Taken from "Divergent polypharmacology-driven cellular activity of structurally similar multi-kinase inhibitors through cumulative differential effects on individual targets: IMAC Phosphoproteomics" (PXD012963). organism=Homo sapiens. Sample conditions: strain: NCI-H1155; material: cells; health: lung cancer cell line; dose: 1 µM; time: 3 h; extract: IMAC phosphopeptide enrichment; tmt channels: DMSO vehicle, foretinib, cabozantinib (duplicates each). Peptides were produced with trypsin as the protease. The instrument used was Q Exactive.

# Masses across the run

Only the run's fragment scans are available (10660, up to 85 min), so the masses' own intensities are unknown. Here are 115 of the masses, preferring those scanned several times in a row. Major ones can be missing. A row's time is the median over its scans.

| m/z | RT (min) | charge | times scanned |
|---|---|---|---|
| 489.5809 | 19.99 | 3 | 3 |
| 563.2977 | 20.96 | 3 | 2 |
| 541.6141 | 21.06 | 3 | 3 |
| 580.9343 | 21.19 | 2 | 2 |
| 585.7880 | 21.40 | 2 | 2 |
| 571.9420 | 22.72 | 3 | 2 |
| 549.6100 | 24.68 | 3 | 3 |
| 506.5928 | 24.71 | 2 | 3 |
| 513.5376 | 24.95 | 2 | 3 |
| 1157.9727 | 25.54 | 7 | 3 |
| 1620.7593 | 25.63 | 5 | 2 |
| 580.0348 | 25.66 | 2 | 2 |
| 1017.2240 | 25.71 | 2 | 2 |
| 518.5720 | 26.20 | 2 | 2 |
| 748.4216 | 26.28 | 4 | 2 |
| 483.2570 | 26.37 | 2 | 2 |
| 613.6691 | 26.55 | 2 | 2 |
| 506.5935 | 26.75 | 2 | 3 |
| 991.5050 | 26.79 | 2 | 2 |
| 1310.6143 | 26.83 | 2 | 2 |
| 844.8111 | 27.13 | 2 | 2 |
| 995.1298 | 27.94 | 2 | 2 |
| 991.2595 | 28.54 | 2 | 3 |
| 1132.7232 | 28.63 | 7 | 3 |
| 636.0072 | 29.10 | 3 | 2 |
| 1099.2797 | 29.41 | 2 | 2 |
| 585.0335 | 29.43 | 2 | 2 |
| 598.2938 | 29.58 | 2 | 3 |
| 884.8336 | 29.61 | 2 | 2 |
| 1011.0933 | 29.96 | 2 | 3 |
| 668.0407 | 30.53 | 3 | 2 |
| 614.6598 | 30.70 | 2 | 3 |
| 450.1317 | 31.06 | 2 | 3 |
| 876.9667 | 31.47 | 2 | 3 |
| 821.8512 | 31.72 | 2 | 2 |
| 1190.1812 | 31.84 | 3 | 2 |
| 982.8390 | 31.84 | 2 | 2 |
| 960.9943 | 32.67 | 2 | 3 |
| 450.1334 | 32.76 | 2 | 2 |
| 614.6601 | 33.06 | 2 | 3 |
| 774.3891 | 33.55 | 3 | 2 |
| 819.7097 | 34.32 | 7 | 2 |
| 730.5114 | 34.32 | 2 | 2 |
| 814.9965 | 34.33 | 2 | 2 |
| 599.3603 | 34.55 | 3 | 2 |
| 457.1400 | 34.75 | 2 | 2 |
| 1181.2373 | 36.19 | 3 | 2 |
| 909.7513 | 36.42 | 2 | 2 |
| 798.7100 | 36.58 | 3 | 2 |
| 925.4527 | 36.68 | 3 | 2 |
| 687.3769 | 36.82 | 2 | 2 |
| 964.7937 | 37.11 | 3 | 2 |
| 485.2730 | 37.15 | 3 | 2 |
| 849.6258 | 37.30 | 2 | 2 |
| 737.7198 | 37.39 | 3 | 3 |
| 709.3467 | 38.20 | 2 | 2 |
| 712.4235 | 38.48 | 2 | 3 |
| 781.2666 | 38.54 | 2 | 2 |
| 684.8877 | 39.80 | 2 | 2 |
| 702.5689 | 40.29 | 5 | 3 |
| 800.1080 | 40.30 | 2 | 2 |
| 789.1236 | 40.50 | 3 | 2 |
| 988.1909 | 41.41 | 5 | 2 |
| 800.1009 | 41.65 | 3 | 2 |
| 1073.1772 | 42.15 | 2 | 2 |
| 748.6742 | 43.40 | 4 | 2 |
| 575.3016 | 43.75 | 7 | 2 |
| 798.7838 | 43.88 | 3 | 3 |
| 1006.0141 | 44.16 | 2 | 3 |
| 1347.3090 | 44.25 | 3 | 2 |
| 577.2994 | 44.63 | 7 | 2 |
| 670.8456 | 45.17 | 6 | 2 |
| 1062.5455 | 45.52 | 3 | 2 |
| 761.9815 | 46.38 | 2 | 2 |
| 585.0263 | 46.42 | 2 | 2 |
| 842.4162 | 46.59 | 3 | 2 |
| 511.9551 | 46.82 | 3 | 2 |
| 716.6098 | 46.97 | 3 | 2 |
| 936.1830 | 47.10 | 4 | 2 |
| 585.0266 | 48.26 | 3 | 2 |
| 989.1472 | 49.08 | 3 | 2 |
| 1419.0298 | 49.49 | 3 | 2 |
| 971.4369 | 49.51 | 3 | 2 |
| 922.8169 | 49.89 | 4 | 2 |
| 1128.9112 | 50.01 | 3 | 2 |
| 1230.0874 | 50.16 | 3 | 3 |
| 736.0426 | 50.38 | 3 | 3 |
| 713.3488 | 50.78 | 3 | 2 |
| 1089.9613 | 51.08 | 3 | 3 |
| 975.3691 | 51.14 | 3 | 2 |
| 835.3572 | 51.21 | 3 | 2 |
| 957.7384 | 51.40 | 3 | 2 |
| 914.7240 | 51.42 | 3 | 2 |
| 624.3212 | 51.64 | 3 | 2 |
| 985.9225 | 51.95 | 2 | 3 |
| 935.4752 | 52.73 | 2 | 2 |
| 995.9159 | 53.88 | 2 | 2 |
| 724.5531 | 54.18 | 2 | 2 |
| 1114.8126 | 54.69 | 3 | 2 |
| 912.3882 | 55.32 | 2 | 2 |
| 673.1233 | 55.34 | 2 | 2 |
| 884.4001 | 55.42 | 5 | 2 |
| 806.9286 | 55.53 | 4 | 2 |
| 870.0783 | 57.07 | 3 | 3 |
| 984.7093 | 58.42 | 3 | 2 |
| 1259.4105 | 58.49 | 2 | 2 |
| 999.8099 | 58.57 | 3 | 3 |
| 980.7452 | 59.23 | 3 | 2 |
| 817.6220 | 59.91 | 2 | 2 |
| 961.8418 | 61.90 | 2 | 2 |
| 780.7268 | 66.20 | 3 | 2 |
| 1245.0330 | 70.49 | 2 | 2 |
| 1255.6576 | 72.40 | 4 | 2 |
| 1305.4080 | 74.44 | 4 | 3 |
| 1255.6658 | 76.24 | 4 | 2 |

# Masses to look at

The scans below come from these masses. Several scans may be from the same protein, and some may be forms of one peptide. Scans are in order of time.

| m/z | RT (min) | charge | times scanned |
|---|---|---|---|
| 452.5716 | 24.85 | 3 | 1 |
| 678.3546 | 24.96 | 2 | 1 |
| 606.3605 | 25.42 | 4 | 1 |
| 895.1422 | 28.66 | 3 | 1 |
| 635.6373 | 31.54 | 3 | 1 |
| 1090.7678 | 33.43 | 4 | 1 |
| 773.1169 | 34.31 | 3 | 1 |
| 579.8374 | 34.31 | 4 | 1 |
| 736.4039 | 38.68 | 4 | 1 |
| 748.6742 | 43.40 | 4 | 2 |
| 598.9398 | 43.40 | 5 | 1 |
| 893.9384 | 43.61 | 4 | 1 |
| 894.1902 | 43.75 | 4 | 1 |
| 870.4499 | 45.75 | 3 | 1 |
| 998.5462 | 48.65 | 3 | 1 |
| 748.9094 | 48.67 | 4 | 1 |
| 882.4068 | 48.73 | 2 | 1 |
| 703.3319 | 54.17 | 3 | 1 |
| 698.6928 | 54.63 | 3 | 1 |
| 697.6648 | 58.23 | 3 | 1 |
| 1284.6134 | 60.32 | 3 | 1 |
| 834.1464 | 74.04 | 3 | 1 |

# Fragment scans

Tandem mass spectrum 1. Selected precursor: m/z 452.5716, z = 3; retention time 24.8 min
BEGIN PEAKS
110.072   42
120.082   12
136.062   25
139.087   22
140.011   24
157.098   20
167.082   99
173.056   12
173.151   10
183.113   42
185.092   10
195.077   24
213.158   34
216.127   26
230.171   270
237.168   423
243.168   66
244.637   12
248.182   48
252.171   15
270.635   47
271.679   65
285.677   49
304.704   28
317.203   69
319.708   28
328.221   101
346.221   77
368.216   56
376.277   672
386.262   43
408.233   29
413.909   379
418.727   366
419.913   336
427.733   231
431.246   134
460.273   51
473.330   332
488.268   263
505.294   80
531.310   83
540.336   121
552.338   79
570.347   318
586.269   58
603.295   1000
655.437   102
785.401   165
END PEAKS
Assignment: (tmt)-SNGDLS(ph)PK(tmt)
ID confidence: 99%
Peak identities:
376.277,y1
473.330,y2
237.168,y2++
317.203,b1
431.246,b2
488.268,b3
603.295,b4
271.679,y3-H3PO4++
655.437,y4-H3PO4
328.221,y4-H3PO4++
586.269,b4-NH3
785.401,b6-H3PO4
460.273,a3
419.913,precursor-H3PO4+++
173.056,internal GD
230.171,intact tag

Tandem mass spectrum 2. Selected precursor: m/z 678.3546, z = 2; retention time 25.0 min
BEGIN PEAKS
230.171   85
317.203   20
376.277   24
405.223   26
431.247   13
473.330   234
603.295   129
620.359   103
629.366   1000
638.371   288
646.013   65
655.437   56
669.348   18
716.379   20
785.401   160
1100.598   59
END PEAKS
Same neutral mass as scan 1, in a different charge state and at about the same time. The peaks in common include scan 1's b1, b2, b4, y1 and y2.
Assignment: (tmt)-SNGDLS(ph)PK(tmt)
ID confidence: 99%
Peak identities:
376.277,y1
473.330,y2
317.203,b1
431.247,b2
603.295,b4
716.379,b5
655.437,y4-H3PO4
785.401,b6-H3PO4
629.366,precursor-H3PO4++
669.348,precursor-H2O++
230.171,intact tag

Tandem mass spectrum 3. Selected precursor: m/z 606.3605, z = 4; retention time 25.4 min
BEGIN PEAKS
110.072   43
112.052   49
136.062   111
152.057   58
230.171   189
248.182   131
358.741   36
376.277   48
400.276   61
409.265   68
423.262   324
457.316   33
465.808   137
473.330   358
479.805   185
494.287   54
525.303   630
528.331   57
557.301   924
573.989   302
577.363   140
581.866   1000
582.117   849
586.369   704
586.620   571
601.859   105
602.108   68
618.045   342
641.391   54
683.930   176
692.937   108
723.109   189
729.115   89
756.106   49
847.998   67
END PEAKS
Assignment: (tmt)-K(tmt)EEIPVQEK(tmt)T(ph)PK(tmt)
ID confidence: 99%
Peak identities:
376.277,y1
473.330,y2
358.741,b2++
423.262,b3++
479.805,b4++
528.331,b5++
457.316,y4-H3PO4++
683.930,y8-H3PO4++
581.866,precursor-H3PO4++++
601.859,precursor-H2O++++
602.108,precursor-NH3++++
230.171,intact tag
582.117,precursor-H3PO4++++ iso1

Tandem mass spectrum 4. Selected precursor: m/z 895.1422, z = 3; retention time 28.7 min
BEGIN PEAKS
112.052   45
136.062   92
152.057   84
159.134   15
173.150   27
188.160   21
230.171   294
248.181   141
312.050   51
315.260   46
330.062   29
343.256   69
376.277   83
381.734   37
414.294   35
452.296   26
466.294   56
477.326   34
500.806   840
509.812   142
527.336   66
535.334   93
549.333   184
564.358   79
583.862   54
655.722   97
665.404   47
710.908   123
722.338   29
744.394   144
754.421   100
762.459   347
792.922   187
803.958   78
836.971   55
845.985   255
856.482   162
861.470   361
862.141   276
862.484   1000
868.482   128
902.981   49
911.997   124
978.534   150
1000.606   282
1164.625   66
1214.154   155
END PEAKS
Assignment: [+229.1629]-IAC[+58.0055]K[+229.1629]S[+79.9663]PPPESVDTPTSTK[+229.1629]
ID confidence: 90%
Peak identities:
376.277,y1
477.326,y2
564.358,y3
665.404,y4
762.459,y5
381.734,y5++
978.534,y7
1164.625,y9
744.394,y12++
792.922,y13++
343.256,b1
414.294,b2
315.260,a1
862.484,precursor-H3PO4+++
230.171,intact tag

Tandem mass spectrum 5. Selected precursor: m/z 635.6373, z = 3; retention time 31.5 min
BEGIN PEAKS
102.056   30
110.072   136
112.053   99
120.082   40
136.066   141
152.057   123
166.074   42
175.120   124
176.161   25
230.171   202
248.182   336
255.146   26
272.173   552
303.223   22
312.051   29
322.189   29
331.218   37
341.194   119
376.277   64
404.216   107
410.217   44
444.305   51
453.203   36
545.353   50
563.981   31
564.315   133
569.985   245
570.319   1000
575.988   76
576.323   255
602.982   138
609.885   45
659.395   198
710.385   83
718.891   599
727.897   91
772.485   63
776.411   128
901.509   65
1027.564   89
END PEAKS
Assignment: (tmt)-TITNLEGS(ph)PSRS(ph)PR selected as M+1
ID confidence: 80%
Runners-up: (tmt)-TITNLEGSPS(ph)RS(ph)PR selected as M+1 (15%)
Too few site-determining ions to place the modification firmly.
Peak identities for the leading candidate:
175.120,y1
272.173,y2
331.218,b1
444.305,b2
545.353,b3
659.395,b4
772.485,b5
255.146,y2-NH3
341.194,y3-H3PO4
453.203,y8-H3PO4++
1027.564,b8-H3PO4
303.223,a1
102.056,immonium E
230.171,intact tag

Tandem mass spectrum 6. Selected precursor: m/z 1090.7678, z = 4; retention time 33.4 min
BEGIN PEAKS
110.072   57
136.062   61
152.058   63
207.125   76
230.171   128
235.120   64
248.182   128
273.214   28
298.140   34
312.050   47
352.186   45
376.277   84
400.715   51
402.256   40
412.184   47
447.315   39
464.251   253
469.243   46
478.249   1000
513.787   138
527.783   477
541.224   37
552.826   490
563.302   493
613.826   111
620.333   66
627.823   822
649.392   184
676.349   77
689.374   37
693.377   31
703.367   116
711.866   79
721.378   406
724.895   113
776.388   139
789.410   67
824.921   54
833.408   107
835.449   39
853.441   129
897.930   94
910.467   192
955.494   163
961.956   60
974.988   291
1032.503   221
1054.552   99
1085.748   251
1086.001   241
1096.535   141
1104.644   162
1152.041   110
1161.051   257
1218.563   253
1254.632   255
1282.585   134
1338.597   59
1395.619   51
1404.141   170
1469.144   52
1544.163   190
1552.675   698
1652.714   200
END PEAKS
Assignment: (tmt)-TAMSTPHVAEPAENEQDEQDENGAEASADLRADAMAK(tmt) selected as M+2
ID confidence: 98%
Peak identities:
376.277,y1
447.315,y2
649.392,y4
835.449,y6
1104.644,y8
552.826,y8++
689.374,y11++
724.895,y12++
789.410,y13++
824.921,y14++
853.441,y15++
910.467,y16++
974.988,y17++
1032.503,y18++
1096.535,y19++
1161.051,y20++
1218.563,y21++
1282.585,y22++
1404.141,y24++
402.256,b2
620.333,b4
721.378,b5
955.494,b7
478.249,b7++
1054.552,b8
527.783,b8++
563.302,b9++
1254.632,b10
627.823,b10++
676.349,b11++
711.866,b12++
776.388,b13++
833.408,b14++
897.930,b15++
961.956,b16++
1152.041,y20-H2O++
1338.597,y23-NH3++
1395.619,y24-NH3++
1544.163,y27-NH3++
703.367,b5-H2O
469.243,b7-H2O++
1085.748,precursor-H2O++++
1086.001,precursor-NH3++++
207.125,internal PH-CO
235.120,internal PH
298.140,internal AEP
412.184,internal PAEN
541.224,internal PAENE
110.072,immonium H
230.171,intact tag

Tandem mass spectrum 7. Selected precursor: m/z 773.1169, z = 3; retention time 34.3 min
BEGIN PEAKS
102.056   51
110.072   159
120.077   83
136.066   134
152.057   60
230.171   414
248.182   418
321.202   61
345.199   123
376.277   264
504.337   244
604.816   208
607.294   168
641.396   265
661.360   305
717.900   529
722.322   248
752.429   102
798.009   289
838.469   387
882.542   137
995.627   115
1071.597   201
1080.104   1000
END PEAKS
Assignment: (tmt)-DFDDEK(tmt)ILIQHQK(tmt) selected as M+1
ID confidence: 99%
Peak identities:
376.277,y1
504.337,y2
641.396,y3
321.202,y3++
882.542,y5
995.627,y6
798.009,y9++
345.199,b1
607.294,b3
722.322,b4
604.816,b6++
661.360,b7++
717.900,b8++
838.469,b10++
752.429,y4-NH3
102.056,immonium E
110.072,immonium H
230.171,intact tag

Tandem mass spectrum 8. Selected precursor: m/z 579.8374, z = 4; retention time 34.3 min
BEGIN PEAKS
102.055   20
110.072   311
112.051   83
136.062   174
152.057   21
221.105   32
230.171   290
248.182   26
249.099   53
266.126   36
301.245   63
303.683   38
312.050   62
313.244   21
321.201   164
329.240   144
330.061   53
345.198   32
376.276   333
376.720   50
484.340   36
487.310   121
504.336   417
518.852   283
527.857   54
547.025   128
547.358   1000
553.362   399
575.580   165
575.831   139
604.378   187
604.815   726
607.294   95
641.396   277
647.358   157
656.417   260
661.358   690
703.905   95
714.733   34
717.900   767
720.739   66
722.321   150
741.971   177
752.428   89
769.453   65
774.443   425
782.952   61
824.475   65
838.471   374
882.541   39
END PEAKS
Assignment: (tmt)-DFDDEK(tmt)ILIQHQK(tmt)
ID confidence: 99%
Peak identities:
376.276,y1
504.336,y2
641.396,y3
321.201,y3++
769.453,y4
882.541,y5
345.198,b1
607.294,b3
722.321,b4
604.815,b6++
661.358,b7++
717.900,b8++
774.443,b9++
838.471,b10++
487.310,y2-NH3
752.428,y4-NH3
376.720,y4-NH3++
575.580,precursor-NH3++++
266.126,internal QH
102.055,immonium E
110.072,immonium H
230.171,intact tag
575.831,precursor-NH3++++ iso1

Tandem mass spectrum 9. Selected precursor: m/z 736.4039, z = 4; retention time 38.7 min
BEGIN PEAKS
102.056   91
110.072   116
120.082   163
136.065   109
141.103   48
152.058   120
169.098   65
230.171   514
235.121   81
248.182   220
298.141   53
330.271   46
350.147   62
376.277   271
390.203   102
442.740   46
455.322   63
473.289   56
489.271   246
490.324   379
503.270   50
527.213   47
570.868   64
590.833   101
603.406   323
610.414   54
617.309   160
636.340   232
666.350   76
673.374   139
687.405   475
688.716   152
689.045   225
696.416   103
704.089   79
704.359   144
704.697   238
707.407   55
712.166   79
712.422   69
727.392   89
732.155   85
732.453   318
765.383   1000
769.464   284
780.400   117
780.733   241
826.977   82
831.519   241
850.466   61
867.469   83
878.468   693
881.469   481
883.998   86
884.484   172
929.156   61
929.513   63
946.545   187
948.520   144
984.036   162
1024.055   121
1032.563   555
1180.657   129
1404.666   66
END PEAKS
Assignment: [+229.1629]-C[+58.0055]VFELPAENDK[+229.1629]PHDVEINK[+229.1629]
ID confidence: 90%
Peak identities:
376.277,y1
490.324,y2
603.406,y3
732.453,y4
831.519,y5
946.545,y6
1180.657,y8
590.833,y8++
769.464,y9++
826.977,y10++
883.998,y11++
948.520,y12++
984.036,y13++
1032.563,y14++
688.716,y14+++
666.350,b13+++
704.697,b14+++
780.733,b16+++
473.289,y2-NH3
929.513,y6-NH3
1024.055,y14-NH3++
298.141,internal PAE
350.147,internal PHD
390.203,internal FEL
489.271,internal VFEL
527.213,internal PAEND
707.407,internal DK[+229.1629]PH
102.056,immonium E
110.072,immonium H
120.082,immonium F
230.171,intact tag
689.045,y14+++ iso1

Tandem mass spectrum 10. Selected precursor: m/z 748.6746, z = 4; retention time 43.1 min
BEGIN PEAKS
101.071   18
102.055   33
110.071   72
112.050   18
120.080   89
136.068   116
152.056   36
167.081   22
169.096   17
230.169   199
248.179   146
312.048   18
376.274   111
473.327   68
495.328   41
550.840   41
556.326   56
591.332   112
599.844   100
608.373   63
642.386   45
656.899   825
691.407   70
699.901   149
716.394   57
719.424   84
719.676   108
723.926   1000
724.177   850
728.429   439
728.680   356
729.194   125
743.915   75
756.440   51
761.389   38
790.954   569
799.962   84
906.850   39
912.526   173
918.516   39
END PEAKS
Assignment: (tmt)-FVDK(tmt)YSISLS(ph)PPEQQK(tmt)K(tmt) selected as M+1
ID confidence: 99%
Peak identities:
376.274,y1
495.328,y4++
608.373,y6++
656.899,y7++
591.332,b3
556.326,b5++
599.844,b6++
699.901,b8++
756.440,b9++
550.840,y5-H2O++
691.407,y8-H3PO4++
790.954,b10-H3PO4++
723.926,precursor-H3PO4++++
743.915,precursor-H2O++++
101.071,immonium Q
102.055,immonium E
120.080,immonium F
230.169,intact tag
724.177,precursor-H3PO4++++ iso1

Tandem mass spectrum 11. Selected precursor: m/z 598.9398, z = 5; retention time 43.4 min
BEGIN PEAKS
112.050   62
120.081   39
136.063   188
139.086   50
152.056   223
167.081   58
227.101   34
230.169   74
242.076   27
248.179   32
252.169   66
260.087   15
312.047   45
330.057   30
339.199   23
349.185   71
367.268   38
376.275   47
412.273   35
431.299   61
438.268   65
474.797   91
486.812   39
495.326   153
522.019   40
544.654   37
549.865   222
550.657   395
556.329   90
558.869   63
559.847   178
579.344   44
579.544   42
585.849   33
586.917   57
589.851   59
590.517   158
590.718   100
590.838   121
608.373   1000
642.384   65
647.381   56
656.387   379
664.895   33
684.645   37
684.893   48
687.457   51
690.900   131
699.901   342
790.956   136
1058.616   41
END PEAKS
Assignment: (tmt)-FVDK(tmt)YS(ph)ISLSPPEQQK(tmt)K(tmt)
ID confidence: 60%
Runners-up: (tmt)-FVDK(tmt)YSISLS(ph)PPEQQK(tmt)K(tmt) (35%)
Too few site-determining ions to place the modification firmly.
Peak identities for the leading candidate:
376.275,y1
367.268,y2++
431.299,y3++
495.326,y4++
559.847,y5++
608.373,y6++
438.268,y7+++
474.797,b4++
556.329,b5++
486.812,y4-NH3++
590.838,b6-H3PO4++
647.381,b7-H3PO4++
690.900,b8-H3PO4++
790.956,b10-H3PO4++
579.344,precursor-H3PO4^5
227.101,internal PE
120.081,immonium F
230.169,intact tag
579.544,precursor-H3PO4^5 iso1

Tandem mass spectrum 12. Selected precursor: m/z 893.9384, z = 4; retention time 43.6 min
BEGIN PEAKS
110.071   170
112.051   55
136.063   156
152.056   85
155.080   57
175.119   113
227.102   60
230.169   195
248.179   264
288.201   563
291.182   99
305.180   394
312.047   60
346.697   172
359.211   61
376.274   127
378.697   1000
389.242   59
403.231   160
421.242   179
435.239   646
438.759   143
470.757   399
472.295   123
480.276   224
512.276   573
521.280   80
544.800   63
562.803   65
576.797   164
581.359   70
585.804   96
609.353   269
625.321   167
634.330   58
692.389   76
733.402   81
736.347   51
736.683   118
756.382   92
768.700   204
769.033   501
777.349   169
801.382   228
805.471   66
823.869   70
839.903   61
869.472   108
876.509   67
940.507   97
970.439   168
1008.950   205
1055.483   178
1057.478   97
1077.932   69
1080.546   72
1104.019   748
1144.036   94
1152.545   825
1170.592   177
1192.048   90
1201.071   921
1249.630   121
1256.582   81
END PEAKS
Assignment: [+229.1629]-ELHM[+15.9949]LATEPPPGITC[+58.0055]WQDK[+229.1629]DQMDDLR selected as M+1
ID confidence: 90%
Peak identities:
175.119,y1
288.201,y2
403.231,y3
777.349,y6
1249.630,y8
625.321,y8++
839.903,y11++
736.683,y16+++
769.033,y17+++
801.382,y18+++
359.211,b1
472.295,b2
609.353,b3
305.180,b3++
756.382,b4
378.697,b4++
869.472,b5
435.239,b5++
940.507,b6
470.757,b6++
521.280,b7++
1170.592,b8
585.804,b8++
634.330,b9++
1144.036,y17-H2O++
692.389,b4-CH4SO
805.471,b5-CH4SO
876.509,b6-CH4SO
512.276,b7-H2O++
576.797,b8-H2O++
581.359,a3
155.080,internal PG
227.102,internal EP
110.071,immonium H
230.169,intact tag

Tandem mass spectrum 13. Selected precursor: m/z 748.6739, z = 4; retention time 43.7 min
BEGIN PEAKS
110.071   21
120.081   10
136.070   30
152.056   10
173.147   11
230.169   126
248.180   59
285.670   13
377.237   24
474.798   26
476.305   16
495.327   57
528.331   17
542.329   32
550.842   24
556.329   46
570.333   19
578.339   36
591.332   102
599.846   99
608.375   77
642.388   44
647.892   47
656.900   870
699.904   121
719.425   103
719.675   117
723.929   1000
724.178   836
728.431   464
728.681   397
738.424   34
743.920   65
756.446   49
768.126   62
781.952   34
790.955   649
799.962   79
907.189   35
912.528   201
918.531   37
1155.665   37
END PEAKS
Assignment: (tmt)-FVDK(tmt)YSISLS(ph)PPEQQK(tmt)K(tmt) selected as M+1
ID confidence: 99%
Peak identities:
495.327,y4++
608.375,y6++
656.900,y7++
377.237,b1
476.305,b2
591.332,b3
474.798,b4++
556.329,b5++
599.846,b6++
699.904,b8++
756.446,b9++
550.842,y5-H2O++
647.892,y7-H2O++
790.955,b10-H3PO4++
723.929,precursor-H3PO4++++
743.920,precursor-H2O++++
120.081,immonium F
230.169,intact tag
724.178,precursor-H3PO4++++ iso1

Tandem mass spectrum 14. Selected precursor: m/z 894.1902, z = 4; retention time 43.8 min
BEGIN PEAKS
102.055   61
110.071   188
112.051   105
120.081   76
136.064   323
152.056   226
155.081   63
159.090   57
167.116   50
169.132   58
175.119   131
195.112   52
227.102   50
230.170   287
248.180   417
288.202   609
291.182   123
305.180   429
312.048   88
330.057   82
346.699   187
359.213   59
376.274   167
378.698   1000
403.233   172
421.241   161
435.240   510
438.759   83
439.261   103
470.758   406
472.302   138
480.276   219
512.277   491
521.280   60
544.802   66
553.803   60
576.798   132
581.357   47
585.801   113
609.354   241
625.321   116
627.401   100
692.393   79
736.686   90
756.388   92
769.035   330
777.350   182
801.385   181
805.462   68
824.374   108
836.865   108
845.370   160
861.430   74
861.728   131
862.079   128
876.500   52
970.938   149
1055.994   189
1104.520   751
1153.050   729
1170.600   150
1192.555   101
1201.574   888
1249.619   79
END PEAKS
Assignment: [+229.1629]-ELHM[+15.9949]LATEPPPGITC[+58.0055]WQDK[+229.1629]DQMDDLR selected as M+2
ID confidence: 90%
Peak identities:
175.119,y1
288.202,y2
403.233,y3
777.350,y6
1249.619,y8
625.321,y8++
970.938,y13++
1055.994,y15++
736.686,y16+++
1153.050,y17++
769.035,y17+++
1201.574,y18++
801.385,y18+++
359.213,b1
472.302,b2
609.354,b3
305.180,b3++
756.388,b4
378.698,b4++
435.240,b5++
470.758,b6++
521.280,b7++
1170.600,b8
585.801,b8++
1104.520,b17++
1192.555,y18-H2O++
692.393,b4-CH4SO
512.277,b7-H2O++
576.798,b8-H2O++
581.357,a3
155.081,internal PG
167.116,internal PP-CO
195.112,internal PP
227.102,internal EP
102.055,immonium E
110.071,immonium H
159.090,immonium W
230.170,intact tag

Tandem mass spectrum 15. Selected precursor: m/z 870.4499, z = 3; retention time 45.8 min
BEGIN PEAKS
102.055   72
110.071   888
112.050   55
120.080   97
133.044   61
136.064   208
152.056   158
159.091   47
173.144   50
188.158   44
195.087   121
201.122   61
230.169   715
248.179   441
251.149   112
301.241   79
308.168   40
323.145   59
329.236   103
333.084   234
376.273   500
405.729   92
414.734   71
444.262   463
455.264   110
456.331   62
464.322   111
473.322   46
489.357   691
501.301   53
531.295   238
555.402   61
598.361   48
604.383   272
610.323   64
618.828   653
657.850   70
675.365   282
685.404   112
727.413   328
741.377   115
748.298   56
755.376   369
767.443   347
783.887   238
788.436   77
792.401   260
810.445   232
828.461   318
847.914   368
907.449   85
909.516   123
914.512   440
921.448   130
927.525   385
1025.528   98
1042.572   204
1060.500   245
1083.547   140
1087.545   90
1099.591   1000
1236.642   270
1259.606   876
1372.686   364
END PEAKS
Assignment: [+229.1629]-VDSPVTVC[+58.0055]GDIHGQFYDLK[+229.1629]
ID confidence: 90%
Peak identities:
376.273,y1
489.357,y2
604.383,y3
767.443,y4
914.512,y5
1042.572,y6
1099.591,y7
1236.642,y8
618.828,y8++
675.365,y9++
329.236,b1
444.262,b2
531.295,b3
727.413,b5
828.461,b6
927.525,b7
810.445,b6-H2O
909.516,b7-H2O
301.241,a1
195.087,internal HG
201.122,internal VT
251.149,internal IH
308.168,internal IHG
323.145,internal HGQ
110.071,immonium H
120.080,immonium F
230.169,intact tag

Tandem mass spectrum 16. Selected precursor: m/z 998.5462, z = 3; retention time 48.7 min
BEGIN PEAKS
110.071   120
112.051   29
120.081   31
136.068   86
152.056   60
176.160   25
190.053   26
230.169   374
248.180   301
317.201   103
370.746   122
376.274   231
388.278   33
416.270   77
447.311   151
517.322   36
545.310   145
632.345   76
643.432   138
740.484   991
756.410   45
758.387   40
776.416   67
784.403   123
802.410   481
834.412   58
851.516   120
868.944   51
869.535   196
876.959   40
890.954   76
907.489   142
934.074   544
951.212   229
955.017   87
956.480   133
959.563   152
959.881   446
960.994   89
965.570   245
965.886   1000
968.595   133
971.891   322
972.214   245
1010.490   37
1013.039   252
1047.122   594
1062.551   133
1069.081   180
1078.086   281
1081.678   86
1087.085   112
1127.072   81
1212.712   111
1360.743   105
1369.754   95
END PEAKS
Assignment: (tmt)-SVESTS(ph)PEPSK(tmt)IMLVEPPVAK(tmt) selected as M+1
ID confidence: 90%
Runners-up: (tmt)-SVEST(ph)SPEPSK(tmt)IMLVEPPVAK(tmt) selected as M+1 (5%)
Too few site-determining ions to place the modification firmly.
Peak identities for the leading candidate:
376.274,y1
447.311,y2
643.432,y4
740.484,y5
370.746,y5++
869.535,y6
968.595,y7
1081.678,y8
1212.712,y9
934.074,y13++
1047.122,y15++
317.201,b1
416.270,b2
545.310,b3
632.345,b4
834.412,b11++
890.954,b12++
956.480,b13++
1062.551,b15++
1127.072,b16++
851.516,y6-H2O
802.410,b6-H3PO4
907.489,b13-H3PO4++
1078.086,b16-H3PO4++
388.278,a2
517.322,a3
230.169,intact tag

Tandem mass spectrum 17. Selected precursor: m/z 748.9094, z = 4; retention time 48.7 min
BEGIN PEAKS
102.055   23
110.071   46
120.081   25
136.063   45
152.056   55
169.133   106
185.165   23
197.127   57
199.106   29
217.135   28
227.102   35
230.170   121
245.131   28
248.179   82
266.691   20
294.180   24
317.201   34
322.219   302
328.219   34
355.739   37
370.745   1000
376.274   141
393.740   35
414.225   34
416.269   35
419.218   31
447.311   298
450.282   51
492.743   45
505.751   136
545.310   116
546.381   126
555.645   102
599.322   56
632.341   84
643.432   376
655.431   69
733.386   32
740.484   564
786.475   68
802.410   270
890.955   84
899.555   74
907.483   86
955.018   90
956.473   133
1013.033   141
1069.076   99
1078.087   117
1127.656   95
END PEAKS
Assignment: (tmt)-SVESTS(ph)PEPSK(tmt)IMLVEPPVAK(tmt)
ID confidence: 90%
Runners-up: (tmt)-SVESTSPEPS(ph)K(tmt)IMLVEPPVAK(tmt) (5%)
Too few site-determining ions to place the modification firmly.
Peak identities for the leading candidate:
376.274,y1
447.311,y2
546.381,y3
643.432,y4
322.219,y4++
740.484,y5
370.745,y5++
317.201,b1
416.269,b2
545.310,b3
632.341,b4
733.386,b5
890.955,b12++
956.473,b13++
802.410,b6-H3PO4
907.483,b13-H3PO4++
1078.087,b16-H3PO4++
169.133,internal PV-CO
197.127,internal PV
199.106,internal PE-CO
217.135,internal IM-CO
227.102,internal PE
245.131,internal IM
294.180,internal PPV
655.431,internal PSK(tmt)I
786.475,internal PSK(tmt)IM
899.555,internal PSK(tmt)IML
102.055,immonium E
230.170,intact tag

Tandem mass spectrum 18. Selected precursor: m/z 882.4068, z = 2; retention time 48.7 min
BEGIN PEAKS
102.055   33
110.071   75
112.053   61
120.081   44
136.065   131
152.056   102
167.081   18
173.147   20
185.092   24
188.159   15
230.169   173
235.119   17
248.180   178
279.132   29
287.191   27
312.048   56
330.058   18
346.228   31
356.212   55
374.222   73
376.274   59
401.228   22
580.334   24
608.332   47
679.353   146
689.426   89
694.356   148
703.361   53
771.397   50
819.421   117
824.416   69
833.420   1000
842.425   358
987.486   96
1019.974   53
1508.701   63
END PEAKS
Assignment: (tmt)-GSPHYFS(ph)PFRPY
ID confidence: 99%
Peak identities:
279.132,y2
679.353,y5
287.191,b1
374.222,b2
608.332,b4
771.397,b5
356.212,b2-H2O
987.486,b7-H3PO4
694.356,b10-H3PO4++
346.228,a2
580.334,a4
833.420,precursor-H3PO4++
167.081,internal SP-H2O
185.092,internal SP
235.119,internal PH
401.228,internal PFR
110.071,immonium H
120.081,immonium F
230.169,intact tag

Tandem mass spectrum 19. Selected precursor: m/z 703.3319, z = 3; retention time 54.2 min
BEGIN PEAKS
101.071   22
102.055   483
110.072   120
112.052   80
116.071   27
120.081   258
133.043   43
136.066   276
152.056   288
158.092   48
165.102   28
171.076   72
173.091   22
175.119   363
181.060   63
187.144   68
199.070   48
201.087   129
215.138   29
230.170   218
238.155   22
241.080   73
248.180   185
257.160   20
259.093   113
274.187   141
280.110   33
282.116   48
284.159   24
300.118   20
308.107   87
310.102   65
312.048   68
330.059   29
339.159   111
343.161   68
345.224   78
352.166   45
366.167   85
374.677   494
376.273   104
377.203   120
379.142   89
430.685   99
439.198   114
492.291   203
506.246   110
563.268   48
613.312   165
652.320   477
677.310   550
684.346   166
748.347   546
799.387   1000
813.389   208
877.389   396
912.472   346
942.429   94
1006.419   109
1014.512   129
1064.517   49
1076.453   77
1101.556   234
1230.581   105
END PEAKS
Assignment: [+229.1629]-M[+15.9949]EGNAEESTLFC[+58.0055]FAVR selected as M+1
ID confidence: 90%
Peak identities:
175.119,y1
274.187,y2
345.224,y3
492.291,y4
1014.512,y8
1230.581,y10
377.203,b1
506.246,b2
563.268,b3
677.310,b4
748.347,b5
877.389,b6
158.092,y1-NH3
257.160,y2-NH3
613.312,b4-CH4SO
684.346,b5-CH4SO
813.389,b6-CH4SO
942.429,b7-CH4SO
102.055,immonium E
120.081,immonium F
230.170,intact tag

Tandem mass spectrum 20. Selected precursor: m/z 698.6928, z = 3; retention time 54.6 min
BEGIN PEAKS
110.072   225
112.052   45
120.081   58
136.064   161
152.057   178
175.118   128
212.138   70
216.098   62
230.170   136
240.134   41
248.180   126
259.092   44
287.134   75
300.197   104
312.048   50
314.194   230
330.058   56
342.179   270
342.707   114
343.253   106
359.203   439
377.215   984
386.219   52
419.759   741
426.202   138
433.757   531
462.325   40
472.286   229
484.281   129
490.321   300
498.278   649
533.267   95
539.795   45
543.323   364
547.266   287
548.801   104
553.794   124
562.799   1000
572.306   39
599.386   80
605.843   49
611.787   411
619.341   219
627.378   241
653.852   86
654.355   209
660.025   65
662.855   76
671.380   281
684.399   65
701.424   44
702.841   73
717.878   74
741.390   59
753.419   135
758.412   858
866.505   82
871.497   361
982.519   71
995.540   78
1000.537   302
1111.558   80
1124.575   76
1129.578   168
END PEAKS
Assignment: (tmt)-LFHGS(ph)LEELSQALPSR selected as M+1
ID confidence: 99%
Peak identities:
175.118,y1
359.203,y3
472.286,y4
543.323,y5
671.380,y6
758.412,y7
871.497,y8
1000.537,y9
1129.578,y10
343.253,b1
490.321,b2
627.378,b3
314.194,b3++
684.399,b4
342.707,b4++
426.202,b5++
547.266,b7++
611.787,b8++
342.179,y3-NH3
654.355,y6-NH3
741.390,y7-NH3
982.519,y9-H2O
753.419,b5-H3PO4
377.215,b5-H3PO4++
866.505,b6-H3PO4
433.757,b6-H3PO4++
995.540,b7-H3PO4
498.278,b7-H3PO4++
562.799,b8-H3PO4++
619.341,b9-H3PO4++
662.855,b10-H3PO4++
702.841,b10-H2O++
462.325,a2
599.386,a3
216.098,internal SQ
259.092,internal EE
287.134,internal SQA
110.072,immonium H
120.081,immonium F
230.170,intact tag

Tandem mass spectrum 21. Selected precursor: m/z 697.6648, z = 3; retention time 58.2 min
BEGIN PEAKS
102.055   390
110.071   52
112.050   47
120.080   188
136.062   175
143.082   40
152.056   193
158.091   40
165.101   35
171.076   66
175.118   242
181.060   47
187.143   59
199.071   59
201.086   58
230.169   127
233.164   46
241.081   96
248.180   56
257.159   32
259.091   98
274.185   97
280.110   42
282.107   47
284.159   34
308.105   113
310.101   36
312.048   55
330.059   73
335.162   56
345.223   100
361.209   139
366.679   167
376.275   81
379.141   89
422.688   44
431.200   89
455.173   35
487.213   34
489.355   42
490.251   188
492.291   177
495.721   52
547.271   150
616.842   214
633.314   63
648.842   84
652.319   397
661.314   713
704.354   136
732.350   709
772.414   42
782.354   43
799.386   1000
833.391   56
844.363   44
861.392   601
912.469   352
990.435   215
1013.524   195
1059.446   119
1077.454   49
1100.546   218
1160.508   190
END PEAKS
Assignment: [+229.1629]-MEGNAEESTLFC[+58.0055]FAVR
ID confidence: 90%
Peak identities:
175.118,y1
274.185,y2
345.223,y3
492.291,y4
361.209,b1
490.251,b2
547.271,b3
661.314,b4
732.350,b5
861.392,b6
990.435,b7
158.091,y1-NH3
257.159,y2-NH3
844.363,b6-NH3
1059.446,b8-H2O
1160.508,b9-H2O
704.354,a5
201.086,internal AE
241.081,internal EE-H2O
259.091,internal EE
102.055,immonium E
120.080,immonium F
230.169,intact tag

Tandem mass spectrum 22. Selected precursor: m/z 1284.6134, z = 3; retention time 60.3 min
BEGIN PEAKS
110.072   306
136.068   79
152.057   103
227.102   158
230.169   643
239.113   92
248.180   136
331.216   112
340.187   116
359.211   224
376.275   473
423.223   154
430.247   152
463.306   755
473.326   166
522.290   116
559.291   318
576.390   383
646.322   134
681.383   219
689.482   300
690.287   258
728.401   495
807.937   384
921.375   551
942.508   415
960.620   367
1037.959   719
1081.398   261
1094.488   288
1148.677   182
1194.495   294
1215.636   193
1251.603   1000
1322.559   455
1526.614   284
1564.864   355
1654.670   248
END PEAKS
Assignment: [+229.1629]-EAESC[+58.0055]DC[+58.0055]LQGFQLTHS[+79.9663]LGGGTGSGMGTLLISK[+229.1629]
ID confidence: 50%
Runners-up: [+229.1629]-EAESC[+58.0055]DC[+58.0055]LQGFQLTHSLGGGTGS[+79.9663]GMGTLLISK[+229.1629] (20%); [+229.1629]-EAESC[+58.0055]DC[+58.0055]LQGFQLTHSLGGGT[+79.9663]GSGMGTLLISK[+229.1629] (5%); [+229.1629]-EAESC[+58.0055]DC[+58.0055]LQGFQLT[+79.9663]HSLGGGTGSGMGTLLISK[+229.1629] (5%)
Too few site-determining ions to place the modification firmly.
Peak identities for the leading candidate:
376.275,y1
463.306,y2
576.390,y3
689.482,y4
960.620,y7
1148.677,y9
1564.864,y15
359.211,b1
430.247,b2
559.291,b3
646.322,b4
942.508,y18-H3PO4++
1215.636,y23-H3PO4++
331.216,a1
110.072,immonium H
230.169,intact tag

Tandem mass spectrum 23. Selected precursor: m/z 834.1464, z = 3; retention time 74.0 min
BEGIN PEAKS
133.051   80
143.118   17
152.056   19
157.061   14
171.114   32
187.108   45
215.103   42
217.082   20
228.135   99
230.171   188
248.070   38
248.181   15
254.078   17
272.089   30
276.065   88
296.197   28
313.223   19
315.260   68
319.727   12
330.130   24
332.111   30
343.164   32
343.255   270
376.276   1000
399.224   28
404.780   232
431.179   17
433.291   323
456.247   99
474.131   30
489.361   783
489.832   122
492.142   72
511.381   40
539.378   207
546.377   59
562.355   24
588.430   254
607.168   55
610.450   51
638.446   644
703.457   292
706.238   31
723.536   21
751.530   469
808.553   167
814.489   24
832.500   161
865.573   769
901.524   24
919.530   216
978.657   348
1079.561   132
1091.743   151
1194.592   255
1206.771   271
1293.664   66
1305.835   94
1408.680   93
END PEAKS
Assignment: [+229.1629]-LPVVIGGLLDVDC[+58.0055]SEDVIK[+229.1629]
ID confidence: 90%
Peak identities:
376.276,y1
489.361,y2
588.430,y3
703.457,y4
832.500,y5
919.530,y6
343.255,b1
539.378,b3
638.446,b4
751.530,b5
808.553,b6
865.573,b7
978.657,b8
1091.743,b9
1206.771,b10
1305.835,b11
814.489,y5-H2O
901.524,y6-H2O
315.260,a1
511.381,a3
610.450,a4
723.536,a5
143.118,internal IG-CO
171.114,internal IG
187.108,internal DV-CO
215.103,internal DV
217.082,internal SE
228.135,internal IGG
296.197,internal PVV
330.130,internal DVD
332.111,internal SED
399.224,internal GLLD
431.179,internal SEDV
230.171,intact tag

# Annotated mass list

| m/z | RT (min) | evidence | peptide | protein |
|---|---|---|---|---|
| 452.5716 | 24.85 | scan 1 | (tmt)-SNGDLS(ph)PK(tmt) | MARCKSL1 |
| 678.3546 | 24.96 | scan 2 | (tmt)-SNGDLS(ph)PK(tmt) | MARCKSL1 |
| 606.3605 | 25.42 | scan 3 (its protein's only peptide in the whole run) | (tmt)-K(tmt)EEIPVQEK(tmt)T(ph)PK(tmt) | RAD51AP1 (rests on one peptide) |
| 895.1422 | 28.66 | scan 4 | [+229.1629]-IAC[+58.0055]K[+229.1629]S[+79.9663]PPPESVDTPTSTK[+229.1629] | MKI67 |
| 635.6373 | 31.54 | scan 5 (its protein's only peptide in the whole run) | (tmt)-TITNLEGS(ph)PSRS(ph)PR selected as M+1 (site uncertain) | ERC2 (rests on one peptide) |
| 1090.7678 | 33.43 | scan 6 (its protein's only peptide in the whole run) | (tmt)-TAMSTPHVAEPAENEQDEQDENGAEASADLRADAMAK(tmt) selected as M+2 | MSN (rests on one peptide) |
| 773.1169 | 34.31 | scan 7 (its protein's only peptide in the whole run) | (tmt)-DFDDEK(tmt)ILIQHQK(tmt) selected as M+1 | ZNF207 (rests on one peptide) |
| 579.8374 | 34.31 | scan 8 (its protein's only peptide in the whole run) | (tmt)-DFDDEK(tmt)ILIQHQK(tmt) | ZNF207 (rests on one peptide) |
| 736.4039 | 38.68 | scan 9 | [+229.1629]-C[+58.0055]VFELPAENDK[+229.1629]PHDVEINK[+229.1629] | VAPB |
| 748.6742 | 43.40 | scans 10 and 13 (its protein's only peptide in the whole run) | (tmt)-FVDK(tmt)YSISLS(ph)PPEQQK(tmt)K(tmt) selected as M+1 | ACAP2 (rests on one peptide) |
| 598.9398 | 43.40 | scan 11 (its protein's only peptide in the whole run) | (tmt)-FVDK(tmt)YS(ph)ISLSPPEQQK(tmt)K(tmt) (site uncertain) | ACAP2 (rests on one peptide) |
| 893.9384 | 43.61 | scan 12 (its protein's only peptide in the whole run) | [+229.1629]-ELHM[+15.9949]LATEPPPGITC[+58.0055]WQDK[+229.1629]DQMDDLR selected as M+1 | UBE2T (rests on one peptide) |
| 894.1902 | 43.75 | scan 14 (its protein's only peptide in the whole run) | [+229.1629]-ELHM[+15.9949]LATEPPPGITC[+58.0055]WQDK[+229.1629]DQMDDLR selected as M+2 | UBE2T (rests on one peptide) |
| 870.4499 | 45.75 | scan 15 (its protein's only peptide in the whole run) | [+229.1629]-VDSPVTVC[+58.0055]GDIHGQFYDLK[+229.1629] | PPP4C (rests on one peptide) |
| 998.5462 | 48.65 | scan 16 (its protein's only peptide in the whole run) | (tmt)-SVESTS(ph)PEPSK(tmt)IMLVEPPVAK(tmt) selected as M+1 (site uncertain) | SON (rests on one peptide) |
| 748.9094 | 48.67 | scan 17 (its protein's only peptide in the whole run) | (tmt)-SVESTS(ph)PEPSK(tmt)IMLVEPPVAK(tmt) (site uncertain) | SON (rests on one peptide) |
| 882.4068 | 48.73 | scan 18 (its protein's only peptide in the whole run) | (tmt)-GSPHYFS(ph)PFRPY | SRSF9 (rests on one peptide) |
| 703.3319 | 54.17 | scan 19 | [+229.1629]-M[+15.9949]EGNAEESTLFC[+58.0055]FAVR selected as M+1 | CLTC |
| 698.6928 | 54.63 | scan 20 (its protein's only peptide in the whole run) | (tmt)-LFHGS(ph)LEELSQALPSR selected as M+1 | ARHGAP9 (rests on one peptide) |
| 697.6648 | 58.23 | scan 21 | [+229.1629]-MEGNAEESTLFC[+58.0055]FAVR | CLTC |
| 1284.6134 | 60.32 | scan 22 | [+229.1629]-EAESC[+58.0055]DC[+58.0055]LQGFQLTHS[+79.9663]LGGGTGSGMGTLLISK[+229.1629] (site uncertain) | TUBB4B (or a close relative) |
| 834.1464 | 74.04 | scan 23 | [+229.1629]-LPVVIGGLLDVDC[+58.0055]SEDVIK[+229.1629] | CLTC |

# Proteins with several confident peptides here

- Scans 19, 21 and 23: 2 peptides of Clathrin heavy chain 1 (CLTC, Q00610). These scans cover residues 206-221 and 812-830 of its 1675 residues.